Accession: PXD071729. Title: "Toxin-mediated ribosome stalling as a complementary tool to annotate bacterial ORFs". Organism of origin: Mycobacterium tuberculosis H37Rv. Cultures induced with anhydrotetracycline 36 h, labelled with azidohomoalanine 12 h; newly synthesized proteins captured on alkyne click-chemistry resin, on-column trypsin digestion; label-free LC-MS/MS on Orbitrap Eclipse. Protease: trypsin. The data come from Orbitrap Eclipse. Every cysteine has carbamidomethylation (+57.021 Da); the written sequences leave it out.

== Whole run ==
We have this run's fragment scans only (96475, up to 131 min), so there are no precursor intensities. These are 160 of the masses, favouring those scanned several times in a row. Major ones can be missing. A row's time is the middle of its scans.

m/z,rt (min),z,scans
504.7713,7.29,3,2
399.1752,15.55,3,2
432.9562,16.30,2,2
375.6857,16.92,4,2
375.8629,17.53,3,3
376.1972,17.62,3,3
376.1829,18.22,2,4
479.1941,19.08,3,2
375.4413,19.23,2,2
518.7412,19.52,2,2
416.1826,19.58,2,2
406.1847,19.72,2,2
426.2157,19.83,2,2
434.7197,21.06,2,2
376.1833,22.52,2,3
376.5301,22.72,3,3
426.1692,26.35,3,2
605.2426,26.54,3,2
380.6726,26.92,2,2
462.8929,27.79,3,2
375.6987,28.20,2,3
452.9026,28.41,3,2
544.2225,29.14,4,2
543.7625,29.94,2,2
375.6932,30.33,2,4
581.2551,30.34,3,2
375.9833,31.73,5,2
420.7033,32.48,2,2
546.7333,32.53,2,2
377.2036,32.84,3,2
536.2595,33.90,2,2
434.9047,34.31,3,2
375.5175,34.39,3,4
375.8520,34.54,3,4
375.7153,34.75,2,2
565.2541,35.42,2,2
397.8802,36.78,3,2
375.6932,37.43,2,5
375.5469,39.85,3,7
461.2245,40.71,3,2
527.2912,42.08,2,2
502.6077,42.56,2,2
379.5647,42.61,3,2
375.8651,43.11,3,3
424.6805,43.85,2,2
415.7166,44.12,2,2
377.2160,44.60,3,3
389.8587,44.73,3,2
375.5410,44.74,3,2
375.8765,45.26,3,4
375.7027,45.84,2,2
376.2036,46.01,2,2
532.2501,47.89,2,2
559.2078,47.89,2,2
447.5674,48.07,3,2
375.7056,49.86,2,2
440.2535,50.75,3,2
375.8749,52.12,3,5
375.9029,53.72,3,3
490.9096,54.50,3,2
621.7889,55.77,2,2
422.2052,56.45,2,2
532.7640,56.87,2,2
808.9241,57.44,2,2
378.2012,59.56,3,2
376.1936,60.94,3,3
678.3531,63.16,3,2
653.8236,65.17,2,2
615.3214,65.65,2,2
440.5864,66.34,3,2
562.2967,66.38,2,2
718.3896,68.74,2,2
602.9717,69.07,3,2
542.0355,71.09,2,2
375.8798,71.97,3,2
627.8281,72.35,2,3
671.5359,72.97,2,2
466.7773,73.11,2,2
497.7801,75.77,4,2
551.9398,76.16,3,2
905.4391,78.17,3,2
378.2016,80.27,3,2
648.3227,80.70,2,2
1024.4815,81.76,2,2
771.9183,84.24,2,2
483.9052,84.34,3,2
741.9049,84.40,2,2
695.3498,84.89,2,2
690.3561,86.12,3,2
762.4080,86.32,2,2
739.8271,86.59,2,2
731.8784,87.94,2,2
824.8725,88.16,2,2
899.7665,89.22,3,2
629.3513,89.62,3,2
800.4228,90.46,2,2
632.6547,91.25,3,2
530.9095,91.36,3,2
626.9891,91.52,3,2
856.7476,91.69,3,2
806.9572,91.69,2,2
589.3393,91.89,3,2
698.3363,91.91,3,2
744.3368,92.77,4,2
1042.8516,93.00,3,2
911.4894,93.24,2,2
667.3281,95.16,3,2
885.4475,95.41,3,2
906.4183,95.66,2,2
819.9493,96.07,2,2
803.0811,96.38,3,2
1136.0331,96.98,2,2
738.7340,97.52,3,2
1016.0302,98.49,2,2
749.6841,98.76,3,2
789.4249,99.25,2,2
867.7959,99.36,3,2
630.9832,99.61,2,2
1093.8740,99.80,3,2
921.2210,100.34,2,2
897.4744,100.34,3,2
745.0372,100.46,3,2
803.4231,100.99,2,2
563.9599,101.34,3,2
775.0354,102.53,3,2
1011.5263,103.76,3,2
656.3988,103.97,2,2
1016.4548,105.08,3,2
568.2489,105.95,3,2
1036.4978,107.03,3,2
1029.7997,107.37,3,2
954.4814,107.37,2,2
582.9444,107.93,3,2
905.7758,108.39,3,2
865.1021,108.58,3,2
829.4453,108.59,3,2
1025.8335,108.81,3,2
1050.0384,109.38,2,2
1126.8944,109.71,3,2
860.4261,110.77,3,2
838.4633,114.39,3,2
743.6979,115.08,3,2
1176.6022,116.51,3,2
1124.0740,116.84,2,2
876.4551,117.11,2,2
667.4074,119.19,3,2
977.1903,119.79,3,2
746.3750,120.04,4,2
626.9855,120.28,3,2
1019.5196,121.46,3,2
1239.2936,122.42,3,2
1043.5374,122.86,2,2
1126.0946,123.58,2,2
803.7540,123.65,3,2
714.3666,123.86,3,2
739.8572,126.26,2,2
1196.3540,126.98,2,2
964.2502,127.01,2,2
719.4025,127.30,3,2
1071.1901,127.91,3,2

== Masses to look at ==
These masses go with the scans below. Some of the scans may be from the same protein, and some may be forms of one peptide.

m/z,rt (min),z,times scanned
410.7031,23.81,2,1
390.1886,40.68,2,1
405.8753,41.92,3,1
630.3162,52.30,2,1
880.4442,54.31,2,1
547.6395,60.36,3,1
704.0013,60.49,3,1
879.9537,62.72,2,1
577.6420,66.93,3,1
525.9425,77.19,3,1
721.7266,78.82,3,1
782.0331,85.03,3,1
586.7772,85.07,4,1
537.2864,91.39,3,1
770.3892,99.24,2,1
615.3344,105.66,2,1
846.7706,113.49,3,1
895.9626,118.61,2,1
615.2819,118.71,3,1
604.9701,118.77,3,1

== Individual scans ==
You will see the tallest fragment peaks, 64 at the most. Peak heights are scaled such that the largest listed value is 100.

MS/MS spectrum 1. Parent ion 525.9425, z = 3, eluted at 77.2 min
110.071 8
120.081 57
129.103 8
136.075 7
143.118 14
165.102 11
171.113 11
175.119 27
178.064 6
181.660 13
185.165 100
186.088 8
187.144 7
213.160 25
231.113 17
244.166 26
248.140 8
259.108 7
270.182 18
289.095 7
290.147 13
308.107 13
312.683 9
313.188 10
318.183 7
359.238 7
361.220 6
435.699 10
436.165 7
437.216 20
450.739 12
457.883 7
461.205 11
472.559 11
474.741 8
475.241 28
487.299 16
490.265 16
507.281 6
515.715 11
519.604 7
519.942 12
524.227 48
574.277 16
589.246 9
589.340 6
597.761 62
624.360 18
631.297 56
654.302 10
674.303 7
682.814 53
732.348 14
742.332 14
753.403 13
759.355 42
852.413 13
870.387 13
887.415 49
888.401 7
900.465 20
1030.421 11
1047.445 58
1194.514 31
Peak labels:
175.119,y1
359.238,y3
487.299,y4
624.360,y5
312.683,y5^2
753.403,y6
900.465,y7
450.739,y7^2
507.281,y8^2
259.108,b2-NH3
248.140,a2
519.604,p-H2O^3
110.071,Imm-H
120.081,Imm-F
313.188,y5^2+i
519.942,p-H2O^3+i
Proposed peptide: QFGQTLFEHQALR selected as M+1 [98%]

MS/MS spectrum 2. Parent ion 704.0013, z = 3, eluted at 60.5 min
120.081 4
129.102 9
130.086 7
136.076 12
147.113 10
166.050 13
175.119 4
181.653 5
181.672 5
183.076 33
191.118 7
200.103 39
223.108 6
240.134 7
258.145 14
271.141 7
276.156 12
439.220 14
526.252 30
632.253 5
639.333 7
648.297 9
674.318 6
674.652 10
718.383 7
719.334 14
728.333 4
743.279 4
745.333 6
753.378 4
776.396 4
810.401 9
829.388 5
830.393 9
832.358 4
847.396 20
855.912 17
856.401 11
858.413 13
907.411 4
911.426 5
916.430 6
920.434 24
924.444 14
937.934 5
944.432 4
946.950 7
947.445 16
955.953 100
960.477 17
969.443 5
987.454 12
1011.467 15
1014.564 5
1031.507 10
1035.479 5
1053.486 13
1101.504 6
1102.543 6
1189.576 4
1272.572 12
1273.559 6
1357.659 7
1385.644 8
Peak labels:
147.113,y1
276.156,y2
439.220,y3
526.252,y4
639.333,y5
753.378,y6
810.401,y7
924.444,y8
1053.486,y9
718.383,y12^2
855.912,y14^2
920.434,y15^2
955.953,y16^2
200.103,b2
271.141,b3
944.432,b8
129.102,y1-H2O
130.086,y1-NH3
258.145,y2-H2O
907.411,y8-NH3
1035.479,y9-H2O
847.396,y14-NH3^2
911.426,y15-H2O^2
946.950,y16-H2O^2
947.445,y16-NH3^2
1011.467,y17-NH3^2
183.076,b2-NH3
916.430,a8
136.076,Imm-Y
Proposed peptide: AQAECDRLIENGNISYEK [99%]
Probable co-eluting peptide: AFSAAIQAGEDTAR/2 at m/z 704.35, with y1 175.119, y6 648.297, y7 719.334, y9 960.477, y12 1189.576

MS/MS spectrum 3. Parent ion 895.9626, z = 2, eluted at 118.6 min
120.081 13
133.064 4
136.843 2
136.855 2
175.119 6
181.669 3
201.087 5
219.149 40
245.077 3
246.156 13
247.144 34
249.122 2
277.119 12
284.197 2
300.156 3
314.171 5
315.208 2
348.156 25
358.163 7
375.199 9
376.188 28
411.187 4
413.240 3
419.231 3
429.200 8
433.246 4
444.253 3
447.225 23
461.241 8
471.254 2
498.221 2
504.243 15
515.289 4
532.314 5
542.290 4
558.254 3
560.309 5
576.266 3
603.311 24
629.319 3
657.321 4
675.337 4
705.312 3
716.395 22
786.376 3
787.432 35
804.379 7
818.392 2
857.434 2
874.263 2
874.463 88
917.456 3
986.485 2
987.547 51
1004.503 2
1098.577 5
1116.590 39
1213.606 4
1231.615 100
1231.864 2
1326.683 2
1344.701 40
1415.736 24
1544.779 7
Peak labels:
175.119,y1
246.156,y2
375.199,y3
504.243,y4
603.311,y5
716.395,y6
787.432,y7
874.463,y8
987.547,y9
1116.590,y10
1231.615,y11
1344.701,y12
1415.736,y13
1544.779,y14
247.144,b2
376.188,b3
447.225,b4
560.309,b5
675.337,b6
804.379,b7
917.456,b8
1004.503,b9
857.434,y8-NH3
1098.577,y10-H2O
1213.606,y11-H2O
1326.683,y12-H2O
657.321,b6-H2O
986.485,b9-H2O
219.149,a2
419.231,a4
532.314,a5
201.087,internal EA
245.077,internal DE
249.122,internal FE-CO
277.119,internal FE
284.197,internal AIV
300.156,internal ALD
314.171,internal EAL
348.156,internal FEA
358.163,internal LDE
413.240,internal AIVE
429.200,internal EALD
461.241,internal FEAL
120.081,Imm-F
Proposed peptide: VFEALDELSAIVEEAR [99%]

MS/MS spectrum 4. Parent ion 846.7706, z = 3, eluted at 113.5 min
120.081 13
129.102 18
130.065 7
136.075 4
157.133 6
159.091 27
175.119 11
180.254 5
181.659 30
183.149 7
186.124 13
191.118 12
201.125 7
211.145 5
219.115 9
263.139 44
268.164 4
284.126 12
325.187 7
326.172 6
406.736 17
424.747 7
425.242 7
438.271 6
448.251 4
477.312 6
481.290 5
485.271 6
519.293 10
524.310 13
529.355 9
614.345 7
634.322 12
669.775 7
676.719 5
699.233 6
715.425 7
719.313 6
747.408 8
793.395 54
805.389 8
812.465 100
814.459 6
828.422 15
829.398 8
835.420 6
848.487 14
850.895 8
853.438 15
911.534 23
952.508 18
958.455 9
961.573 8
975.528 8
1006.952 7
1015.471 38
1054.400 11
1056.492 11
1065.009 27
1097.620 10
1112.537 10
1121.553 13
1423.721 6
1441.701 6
Peak labels:
175.119,y1
529.355,y5
812.465,y8
406.736,y8^2
911.534,y9
1097.620,y10
853.438,b10
952.508,b11
1112.537,b12
1441.701,b15
835.420,b10-H2O
129.102,a2
268.164,internal GPL
284.126,internal PAD
326.172,internal PLD
159.091,Imm-W
Proposed peptide: VGAGPLDTAAVCIDTWVPADALVAR [90%]

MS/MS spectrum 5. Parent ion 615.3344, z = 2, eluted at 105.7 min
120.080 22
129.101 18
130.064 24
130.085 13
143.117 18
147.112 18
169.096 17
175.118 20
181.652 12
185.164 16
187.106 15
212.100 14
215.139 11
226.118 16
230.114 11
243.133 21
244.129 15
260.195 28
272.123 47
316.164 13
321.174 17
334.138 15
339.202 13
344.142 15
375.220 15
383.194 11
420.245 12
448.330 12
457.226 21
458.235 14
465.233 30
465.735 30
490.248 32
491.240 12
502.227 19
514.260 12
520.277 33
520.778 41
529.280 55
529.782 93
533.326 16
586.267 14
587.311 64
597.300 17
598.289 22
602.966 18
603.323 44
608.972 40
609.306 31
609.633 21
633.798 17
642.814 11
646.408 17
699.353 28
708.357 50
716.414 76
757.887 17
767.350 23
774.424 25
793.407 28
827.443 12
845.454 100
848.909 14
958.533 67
Peak labels:
147.112,y1
260.195,y2
375.220,y3
490.248,y4
603.323,y5
716.414,y6
845.454,y7
958.533,y8
272.123,b3
129.101,y1-H2O
130.085,y1-NH3
827.443,y7-H2O
244.129,a3
344.142,internal IDD
457.226,internal DVLE
Proposed peptide: GDVLELIDDIK [99%]

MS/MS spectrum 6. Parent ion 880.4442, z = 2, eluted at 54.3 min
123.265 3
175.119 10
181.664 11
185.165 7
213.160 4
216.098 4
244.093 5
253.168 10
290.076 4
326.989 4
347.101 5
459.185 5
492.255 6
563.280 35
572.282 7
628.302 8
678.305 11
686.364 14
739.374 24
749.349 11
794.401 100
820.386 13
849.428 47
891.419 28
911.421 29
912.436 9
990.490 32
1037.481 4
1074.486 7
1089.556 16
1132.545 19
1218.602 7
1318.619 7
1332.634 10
Peak labels:
175.119,y1
563.280,y5
678.305,y6
749.349,y7
820.386,y8
891.419,y9
990.490,y10
1089.556,y11
1218.602,y12
1332.634,y13
213.160,b2
185.165,a2
459.185,internal SQNE
Proposed peptide: LVSQNEVVAAAN(+0.98)AESTR [99%]

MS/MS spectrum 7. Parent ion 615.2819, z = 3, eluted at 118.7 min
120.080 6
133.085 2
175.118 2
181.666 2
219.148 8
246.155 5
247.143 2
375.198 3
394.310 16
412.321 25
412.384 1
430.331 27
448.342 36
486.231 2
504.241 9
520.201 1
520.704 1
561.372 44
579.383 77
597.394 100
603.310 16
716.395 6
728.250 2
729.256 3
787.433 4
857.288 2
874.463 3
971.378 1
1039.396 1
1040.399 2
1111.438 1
Relative to scan 3, the neutral mass is about 52.91 Da heavier. Shared peaks include scan 3's y1, y2, y3, y4, y5, y6, y7 and y8. Moved by the same mass: that scan's b6 to 728.250, b7 to 857.288.
Peak labels:
175.118,y1
246.155,y2
375.198,y3
504.241,y4
603.310,y5
716.395,y6
787.433,y7
874.463,y8
247.143,b2
728.250,b6
857.288,b7
486.231,y4-H2O
1039.396,b9-H2O
219.148,a2
120.080,Imm-F
1040.399,b9-H2O+i
Proposed peptide: VFEALDELSAIVEEAR with an iron(III) ion in place of three protons (+52.911 Da) (unlocalised) [90%]

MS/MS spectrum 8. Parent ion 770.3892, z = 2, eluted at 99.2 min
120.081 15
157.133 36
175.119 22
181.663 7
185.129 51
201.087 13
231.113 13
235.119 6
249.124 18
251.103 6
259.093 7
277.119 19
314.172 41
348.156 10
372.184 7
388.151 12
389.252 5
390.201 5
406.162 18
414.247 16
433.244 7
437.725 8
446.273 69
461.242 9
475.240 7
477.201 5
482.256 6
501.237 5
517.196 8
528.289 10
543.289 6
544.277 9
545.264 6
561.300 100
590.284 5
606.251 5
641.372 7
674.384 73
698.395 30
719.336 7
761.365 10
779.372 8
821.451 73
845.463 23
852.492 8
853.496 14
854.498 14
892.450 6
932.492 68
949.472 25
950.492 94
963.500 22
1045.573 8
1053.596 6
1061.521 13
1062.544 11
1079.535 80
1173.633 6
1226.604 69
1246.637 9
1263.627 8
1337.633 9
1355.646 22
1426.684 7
Peak labels:
175.119,y1
389.252,y3
446.273,y4
561.300,y5
674.384,y6
821.451,y7
950.492,y8
1079.535,y9
1226.604,y10
1355.646,y11
1426.684,y12
185.129,b2
314.172,b3
461.242,b4
590.284,b5
543.289,y5-H2O
544.277,y5-NH3
932.492,y8-H2O
1061.521,y9-H2O
1337.633,y11-H2O
157.133,a2
433.244,a4
201.087,internal AE
249.124,internal EF-CO
259.093,internal EE
277.119,internal EF
348.156,internal AEF
388.151,internal EFE-H2O
390.201,internal EFL
406.162,internal EFE
477.201,internal AEFE
120.081,Imm-F
Proposed peptide: LAEFEEFLN(+0.98)GTLR [99%]

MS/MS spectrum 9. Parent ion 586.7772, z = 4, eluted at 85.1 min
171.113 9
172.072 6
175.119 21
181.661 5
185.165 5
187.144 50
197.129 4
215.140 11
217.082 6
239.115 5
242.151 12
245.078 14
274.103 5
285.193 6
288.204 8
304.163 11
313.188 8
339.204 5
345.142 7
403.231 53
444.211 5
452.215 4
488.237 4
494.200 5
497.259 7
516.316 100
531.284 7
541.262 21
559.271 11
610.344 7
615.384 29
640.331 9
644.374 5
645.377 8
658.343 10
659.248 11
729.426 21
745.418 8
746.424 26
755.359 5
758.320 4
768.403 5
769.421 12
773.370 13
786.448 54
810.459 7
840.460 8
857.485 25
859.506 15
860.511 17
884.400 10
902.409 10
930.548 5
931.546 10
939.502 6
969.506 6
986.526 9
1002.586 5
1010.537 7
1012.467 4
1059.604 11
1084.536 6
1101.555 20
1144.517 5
Peak labels:
175.119,y1
497.259,y4
610.344,y5
810.459,y7
939.502,y8
1010.537,y9
239.115,b2
659.248,b6
758.320,b7
494.200,b5-H2O
Proposed peptide: THADSM(+15.99)VSSATTEAESILNHAR [90%]
Probable co-eluting peptide: TLGTDAVDEAGNVIVER/3 at m/z 586.97, with b2 215.140, y2 304.163, y3 403.231, b5 488.237, y4 516.316, b6 559.271, y5 615.384, b7 658.343, y6 729.426, b8 773.370, y7 786.448, y8 857.485, b9 902.409, y9 986.526, y10 1101.555, b12 1144.517

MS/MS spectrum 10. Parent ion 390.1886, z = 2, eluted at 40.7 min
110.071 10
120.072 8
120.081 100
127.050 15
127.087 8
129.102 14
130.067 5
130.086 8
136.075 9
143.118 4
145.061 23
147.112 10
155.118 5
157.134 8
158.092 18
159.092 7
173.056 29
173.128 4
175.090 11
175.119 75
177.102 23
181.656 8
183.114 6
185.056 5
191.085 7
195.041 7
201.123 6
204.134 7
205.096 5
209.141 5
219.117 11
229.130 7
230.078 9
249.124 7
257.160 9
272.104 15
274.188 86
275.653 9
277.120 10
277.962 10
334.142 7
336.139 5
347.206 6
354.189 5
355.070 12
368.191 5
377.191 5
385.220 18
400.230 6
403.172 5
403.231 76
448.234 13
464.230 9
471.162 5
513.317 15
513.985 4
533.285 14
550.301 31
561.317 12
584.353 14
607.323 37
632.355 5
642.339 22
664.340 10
Peak labels:
175.119,y1
274.188,y2
403.231,y3
550.301,y4
275.653,y4^2
607.323,y5
664.340,y6
173.056,b2
230.078,b3
158.092,y1-NH3
257.160,y2-NH3
385.220,y3-H2O
145.061,a2
177.102,internal GF-CO
205.096,internal GF
249.124,internal FE-CO
277.120,internal FE
334.142,internal GFE
120.081,Imm-F
Proposed peptide: DGGFEVR [99%]

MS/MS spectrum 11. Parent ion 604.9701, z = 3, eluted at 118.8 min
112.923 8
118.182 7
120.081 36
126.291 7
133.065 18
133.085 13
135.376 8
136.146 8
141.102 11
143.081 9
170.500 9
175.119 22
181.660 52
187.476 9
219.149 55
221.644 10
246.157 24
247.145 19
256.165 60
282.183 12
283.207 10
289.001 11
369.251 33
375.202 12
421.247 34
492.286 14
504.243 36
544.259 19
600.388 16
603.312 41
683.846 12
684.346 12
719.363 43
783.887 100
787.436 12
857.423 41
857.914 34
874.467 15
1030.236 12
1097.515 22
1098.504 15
Compared with scan 3, this peptide measures about 21.98 Da heavier. Shared peaks include scan 3's b2, y1, y2, y3, y4, y5, y7 and y8.
Peak labels:
175.119,y1
246.157,y2
375.202,y3
504.243,y4
603.312,y5
787.436,y7
874.467,y8
683.846,y12^2
719.363,y13^2
783.887,y14^2
857.423,y15^2
247.145,b2
1097.515,b10
219.149,a2
120.081,Imm-F
684.346,y12^2+i
Proposed peptide: VFEALDELSAIVEEAR + a sodium ion in place of a proton (+21.982 Da) (site open) [90%]

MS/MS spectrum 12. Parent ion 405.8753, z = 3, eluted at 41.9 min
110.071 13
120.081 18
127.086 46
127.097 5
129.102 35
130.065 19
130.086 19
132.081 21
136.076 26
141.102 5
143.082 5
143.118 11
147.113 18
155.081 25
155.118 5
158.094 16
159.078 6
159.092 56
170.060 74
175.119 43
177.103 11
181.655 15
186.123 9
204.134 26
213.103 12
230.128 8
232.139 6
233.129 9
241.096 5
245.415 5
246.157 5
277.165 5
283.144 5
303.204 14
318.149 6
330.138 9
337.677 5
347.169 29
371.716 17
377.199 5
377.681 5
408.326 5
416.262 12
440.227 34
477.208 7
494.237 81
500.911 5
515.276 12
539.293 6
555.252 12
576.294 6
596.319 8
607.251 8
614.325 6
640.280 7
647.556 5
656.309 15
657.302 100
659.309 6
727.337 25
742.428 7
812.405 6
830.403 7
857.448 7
Peak labels:
147.113,y1
204.134,y2
303.204,y3
515.276,y5
742.428,y7
371.716,y7^2
857.448,y8
129.102,y1-H2O
130.086,y1-NH3
186.123,y2-H2O
230.128,a2
159.092,Imm-W
Proposed peptide: WATDARPDVGK [99%]

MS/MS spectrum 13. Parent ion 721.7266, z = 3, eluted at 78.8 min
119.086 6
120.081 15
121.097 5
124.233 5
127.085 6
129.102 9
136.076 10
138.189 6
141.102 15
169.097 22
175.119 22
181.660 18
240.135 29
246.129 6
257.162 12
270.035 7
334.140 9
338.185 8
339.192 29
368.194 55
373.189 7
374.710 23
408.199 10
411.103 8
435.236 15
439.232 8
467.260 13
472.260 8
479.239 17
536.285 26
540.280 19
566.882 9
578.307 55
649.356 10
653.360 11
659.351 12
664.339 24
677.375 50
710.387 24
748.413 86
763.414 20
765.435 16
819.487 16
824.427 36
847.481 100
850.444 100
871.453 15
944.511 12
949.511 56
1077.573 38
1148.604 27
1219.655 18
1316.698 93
Peak labels:
175.119,y1
338.185,y2
435.236,y3
536.285,y4
664.339,y5
763.414,y6
850.444,y7
949.511,y8
1077.573,y9
1148.604,y10
1219.655,y11
1316.698,y12
408.199,b4
479.239,b5
578.307,b6
677.375,b7
339.192,b7^2
748.413,b8
374.710,b8^2
847.481,b9
819.487,a9
141.102,internal PA-CO
169.097,internal PA
240.135,internal PAA
368.194,internal PAAQ
467.260,internal PAAQV
136.076,Imm-Y
Proposed peptide: HGNVAVVAVPAAQVSVQTPYR [99%]

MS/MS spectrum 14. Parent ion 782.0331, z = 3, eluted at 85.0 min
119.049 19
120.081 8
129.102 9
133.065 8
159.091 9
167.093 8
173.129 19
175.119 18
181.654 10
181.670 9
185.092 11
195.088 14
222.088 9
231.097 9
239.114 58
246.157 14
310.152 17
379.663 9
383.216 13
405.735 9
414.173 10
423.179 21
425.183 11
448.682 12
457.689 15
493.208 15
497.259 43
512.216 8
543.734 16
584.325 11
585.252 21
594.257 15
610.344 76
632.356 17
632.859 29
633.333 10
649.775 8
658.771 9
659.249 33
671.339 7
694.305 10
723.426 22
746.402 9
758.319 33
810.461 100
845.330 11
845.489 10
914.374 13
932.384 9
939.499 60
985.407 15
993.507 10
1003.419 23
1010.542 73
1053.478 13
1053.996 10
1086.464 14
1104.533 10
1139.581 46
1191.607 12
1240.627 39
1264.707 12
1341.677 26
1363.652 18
The same neutral mass as scan 9, at another charge and at about the same time. Shared peaks include that scan's b6, b7, y1, y4, y5, y7, y8 and y9.
Peak labels:
175.119,y1
246.157,y2
383.216,y3
497.259,y4
610.344,y5
723.426,y6
810.461,y7
405.735,y7^2
939.499,y8
1010.542,y9
1139.581,y10
1240.627,y11
1341.677,y12
671.339,y12^2
1053.478,y20^2
239.114,b2
310.152,b3
425.183,b4
512.216,b5
659.249,b6
758.319,b7
379.663,b7^2
423.179,b8^2
932.384,b9
1003.419,b10
993.507,y9-NH3
414.173,b8-H2O^2
914.374,b9-H2O
457.689,b9-H2O^2
985.407,b10-H2O
493.208,b10-H2O^2
1086.464,b11-H2O
543.734,b11-H2O^2
594.257,b12-H2O^2
658.771,b13-H2O^2
694.305,b14-H2O^2
231.097,internal TE
Proposed peptide: THADSM(+15.99)VSSATTEAESILNHAR [99%]

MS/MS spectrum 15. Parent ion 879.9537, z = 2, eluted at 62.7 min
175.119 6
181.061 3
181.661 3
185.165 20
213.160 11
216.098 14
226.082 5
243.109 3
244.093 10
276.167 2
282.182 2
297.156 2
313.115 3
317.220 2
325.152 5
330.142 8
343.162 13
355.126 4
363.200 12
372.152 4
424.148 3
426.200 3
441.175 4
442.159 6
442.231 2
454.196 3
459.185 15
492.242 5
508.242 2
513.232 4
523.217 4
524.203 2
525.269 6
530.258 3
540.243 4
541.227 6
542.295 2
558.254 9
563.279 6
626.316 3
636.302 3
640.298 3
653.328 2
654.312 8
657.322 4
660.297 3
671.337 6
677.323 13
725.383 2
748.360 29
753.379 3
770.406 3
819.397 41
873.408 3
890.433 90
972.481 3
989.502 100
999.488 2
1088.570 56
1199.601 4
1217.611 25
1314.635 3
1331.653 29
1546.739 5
Against scan 6, the neutral mass is about 0.98 Da lighter. Recurring here: that scan's b2, y1 and y5. Shifted by that mass: that scan's y6 to 677.323, y7 to 748.360, y8 to 819.397, y9 to 890.433, y10 to 989.502.
Peak labels:
175.119,y1
276.167,y2
363.200,y3
492.242,y4
563.279,y5
677.323,y6
748.360,y7
819.397,y8
890.433,y9
989.502,y10
1088.570,y11
1217.611,y12
1331.653,y13
1546.739,y15
213.160,b2
542.295,b5
671.337,b6
770.406,b7
660.297,y6-NH3
873.408,y9-NH3
972.481,y10-NH3
1199.601,y12-H2O
1314.635,y13-NH3
657.322,y13-H2O^2
282.182,b3-H2O
525.269,b5-NH3
653.328,b6-H2O
654.312,b6-NH3
753.379,b7-NH3
185.165,a2
216.098,internal SQ
226.082,internal NE-H2O
243.109,internal QN
244.093,internal NE
325.152,internal NEV-H2O
330.142,internal SQN
343.162,internal NEV
372.152,internal QNE
442.231,internal NEVV
459.185,internal SQNE
Proposed peptide: LVSQNEVVAAANAESTR [99%]

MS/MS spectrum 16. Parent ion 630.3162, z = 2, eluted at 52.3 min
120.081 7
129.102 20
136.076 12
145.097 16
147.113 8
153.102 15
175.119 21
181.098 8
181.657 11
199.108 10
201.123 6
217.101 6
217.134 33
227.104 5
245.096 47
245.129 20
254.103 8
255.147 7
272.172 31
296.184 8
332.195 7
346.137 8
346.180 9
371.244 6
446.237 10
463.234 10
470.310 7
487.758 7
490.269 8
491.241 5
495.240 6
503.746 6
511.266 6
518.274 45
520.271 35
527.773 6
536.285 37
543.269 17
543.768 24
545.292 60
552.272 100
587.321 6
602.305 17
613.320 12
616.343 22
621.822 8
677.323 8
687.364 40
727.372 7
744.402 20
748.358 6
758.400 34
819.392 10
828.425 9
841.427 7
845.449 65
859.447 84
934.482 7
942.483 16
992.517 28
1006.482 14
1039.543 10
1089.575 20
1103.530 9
Peak labels:
175.119,y1
272.172,y2
371.244,y3
470.310,y4
687.364,y6
758.400,y7
859.447,y8
1006.482,y9
503.746,y9^2
1103.530,y10
552.272,y10^2
255.147,y2-NH3
942.483,y9-CH4SO
1039.543,y10-CH4SO
520.271,y10-CH4SO^2
543.269,y10-H2O^2
129.102,a2
Proposed peptide: GVPM(+15.99)TAGCVVPR [99%]

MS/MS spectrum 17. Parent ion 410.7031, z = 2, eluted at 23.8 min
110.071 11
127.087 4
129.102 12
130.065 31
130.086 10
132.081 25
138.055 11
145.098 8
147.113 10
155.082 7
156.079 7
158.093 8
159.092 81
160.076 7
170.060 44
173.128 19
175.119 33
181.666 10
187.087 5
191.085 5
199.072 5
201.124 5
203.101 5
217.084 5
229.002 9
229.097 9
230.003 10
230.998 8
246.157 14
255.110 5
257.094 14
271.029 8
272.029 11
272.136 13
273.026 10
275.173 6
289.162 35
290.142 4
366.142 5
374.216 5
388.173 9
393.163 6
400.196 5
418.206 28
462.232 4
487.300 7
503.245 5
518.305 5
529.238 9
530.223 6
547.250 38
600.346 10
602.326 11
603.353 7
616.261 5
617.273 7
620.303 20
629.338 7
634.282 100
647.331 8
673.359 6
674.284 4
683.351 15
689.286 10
Peak labels:
175.119,y1
246.157,y2
374.216,y3
487.300,y4
602.326,y5
673.359,y6
158.093,y1-NH3
155.082,b2-CH4SO
191.085,a2
Proposed peptide: M(+15.99)ADLQAR [90%]

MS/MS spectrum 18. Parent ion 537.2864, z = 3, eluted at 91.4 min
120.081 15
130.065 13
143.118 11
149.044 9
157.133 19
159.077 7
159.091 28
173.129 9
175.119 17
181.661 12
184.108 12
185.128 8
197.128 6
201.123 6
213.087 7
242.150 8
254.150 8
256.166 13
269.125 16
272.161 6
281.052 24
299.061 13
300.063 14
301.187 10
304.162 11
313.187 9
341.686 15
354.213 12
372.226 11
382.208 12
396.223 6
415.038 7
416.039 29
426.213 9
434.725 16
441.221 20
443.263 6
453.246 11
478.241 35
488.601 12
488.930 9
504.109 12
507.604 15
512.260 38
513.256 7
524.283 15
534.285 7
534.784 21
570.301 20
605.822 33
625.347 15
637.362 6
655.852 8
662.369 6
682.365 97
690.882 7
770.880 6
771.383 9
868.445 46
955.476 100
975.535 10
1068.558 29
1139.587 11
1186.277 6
Peak labels:
175.119,y1
304.162,y2
441.221,y3
512.260,y4
625.347,y5
682.365,y6
341.686,y6^2
868.445,y7
434.725,y7^2
955.476,y8
478.241,y8^2
1068.558,y9
534.784,y9^2
1139.587,y10
570.301,y10^2
605.822,y11^2
662.369,y12^2
690.882,y13^2
426.213,y7-NH3^2
269.125,b4-H2O
382.208,b5-H2O
453.246,b6-H2O
524.283,b7-H2O
637.362,b8-H2O
157.133,internal LA-CO
159.077,internal GT
173.129,internal IS-CO
185.128,internal LA
201.123,internal IS
242.150,internal GLA
254.150,internal TGL-H2O
256.166,internal LAA
272.161,internal TGL
313.187,internal GLAA
159.091,Imm-W
Proposed peptide: AGTGLAAISWGLAHER [99%]

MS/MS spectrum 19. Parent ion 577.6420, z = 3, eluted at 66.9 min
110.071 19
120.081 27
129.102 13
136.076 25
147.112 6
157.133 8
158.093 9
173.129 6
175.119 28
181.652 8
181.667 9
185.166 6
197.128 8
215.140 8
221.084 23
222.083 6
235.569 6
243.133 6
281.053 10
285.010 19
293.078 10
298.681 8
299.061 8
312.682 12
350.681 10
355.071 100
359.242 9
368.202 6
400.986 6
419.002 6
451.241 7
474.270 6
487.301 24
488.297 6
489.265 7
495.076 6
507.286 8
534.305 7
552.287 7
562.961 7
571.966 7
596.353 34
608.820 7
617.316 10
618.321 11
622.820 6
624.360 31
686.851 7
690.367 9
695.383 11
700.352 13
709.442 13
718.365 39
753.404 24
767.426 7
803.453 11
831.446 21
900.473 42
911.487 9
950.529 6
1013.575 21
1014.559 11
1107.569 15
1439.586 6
Peak labels:
175.119,y1
359.242,y3
487.301,y4
624.360,y5
312.682,y5^2
753.404,y6
900.473,y7
507.286,y8^2
489.265,b4
617.316,b5
718.365,b6
831.446,b7
1107.569,b9
622.820,b10^2
686.851,b11^2
158.093,y1-NH3
368.202,y6-H2O^2
700.352,b6-H2O
350.681,b6-H2O^2
690.367,a6
803.453,a7
571.966,p-NH3^3
197.128,internal TL-H2O
215.140,internal TL
110.071,Imm-H
120.081,Imm-F
Proposed peptide: RQFGQTLFEHQALR [99%]

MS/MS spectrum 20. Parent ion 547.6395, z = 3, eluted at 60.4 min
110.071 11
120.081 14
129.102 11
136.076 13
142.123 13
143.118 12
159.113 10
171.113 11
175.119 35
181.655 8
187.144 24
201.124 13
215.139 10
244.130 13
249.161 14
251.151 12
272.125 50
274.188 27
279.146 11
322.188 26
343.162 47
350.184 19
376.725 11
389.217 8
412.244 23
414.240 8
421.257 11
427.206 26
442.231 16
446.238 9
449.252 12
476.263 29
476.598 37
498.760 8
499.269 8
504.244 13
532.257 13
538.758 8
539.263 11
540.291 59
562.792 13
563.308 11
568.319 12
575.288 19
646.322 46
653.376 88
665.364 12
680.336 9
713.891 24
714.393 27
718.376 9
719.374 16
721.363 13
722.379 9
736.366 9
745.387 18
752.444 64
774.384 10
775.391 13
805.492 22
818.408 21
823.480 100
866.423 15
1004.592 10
Peak labels:
568.319,y5
665.364,y12^2
713.891,y13^2
476.263,y13^3
215.139,b2
129.102,y1-H2O
414.240,y4-NH3
187.144,a2
110.071,Imm-H
120.081,Imm-F
476.598,y13^3+i
714.393,y13^2+i
Proposed peptide: LTPGFHGLHIHQVGK [90%]
Probable co-eluting peptide: DGVAVILHDR/2 at m/z 547.80, with y1 175.119, b3 272.125, b4 343.162, y3 427.206, b5 442.231, y4 540.291, y5 653.376, y6 752.444, y7 823.480

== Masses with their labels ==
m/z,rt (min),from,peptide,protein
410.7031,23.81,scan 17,M(+15.99)ADLQAR,mbtN
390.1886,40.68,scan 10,DGGFEVR,mbtN
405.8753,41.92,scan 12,WATDARPDVGK,mbtN
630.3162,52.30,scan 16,GVPM(+15.99)TAGCVVPR,Rv2927c
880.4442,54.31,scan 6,LVSQNEVVAAAN(+0.98)AESTR,Rv2927c
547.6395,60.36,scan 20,LTPGFHGLHIHQVGK,sodC
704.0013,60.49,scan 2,AQAECDRLIENGNISYEK,Rv2927c
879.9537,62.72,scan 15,LVSQNEVVAAANAESTR,Rv2927c
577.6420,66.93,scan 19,RQFGQTLFEHQALR,mbtN
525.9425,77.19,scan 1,QFGQTLFEHQALR selected as M+1,mbtN
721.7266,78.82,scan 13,HGNVAVVAVPAAQVSVQTPYR,mbtN
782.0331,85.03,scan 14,THADSM(+15.99)VSSATTEAESILNHAR,Rv2927c
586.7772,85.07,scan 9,THADSM(+15.99)VSSATTEAESILNHAR,Rv2927c
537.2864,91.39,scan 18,AGTGLAAISWGLAHER,mbtN
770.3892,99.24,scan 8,LAEFEEFLN(+0.98)GTLR,Rv2927c
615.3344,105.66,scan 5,GDVLELIDDIK,Rv2927c
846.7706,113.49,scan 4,VGAGPLDTAAVCIDTWVPADALVAR,mbtN
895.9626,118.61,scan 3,VFEALDELSAIVEEAR,Rv2927c
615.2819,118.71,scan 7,VFEALDELSAIVEEAR with an iron(III) ion in place of three protons (+52.911 Da); the site is not settled,Rv2927c
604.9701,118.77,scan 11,VFEALDELSAIVEEAR + a sodium ion in place of a proton (+21.982 Da) (site open),Rv2927c

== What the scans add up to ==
- Scans 1, 4, 10, 12, 13, 17, 18 and 19: 8 peptides of Acyl-[acyl-carrier-protein] dehydrogenase MbtN (mbtN, P9WQF9). These scans cover residues 53-63, 140-146, 176-196, 198-238, 264-277 and 280-286 of its 386 residues.
- Scans 2, 3, 5, 6, 7, 8, 9, 11, 14, 15 and 16: 7 peptides of Uncharacterized protein Rv2927c (Rv2927c, P9WL15). These scans cover residues 4-42, 68-89, 143-160, 172-188 and 212-224 of its 245 residues.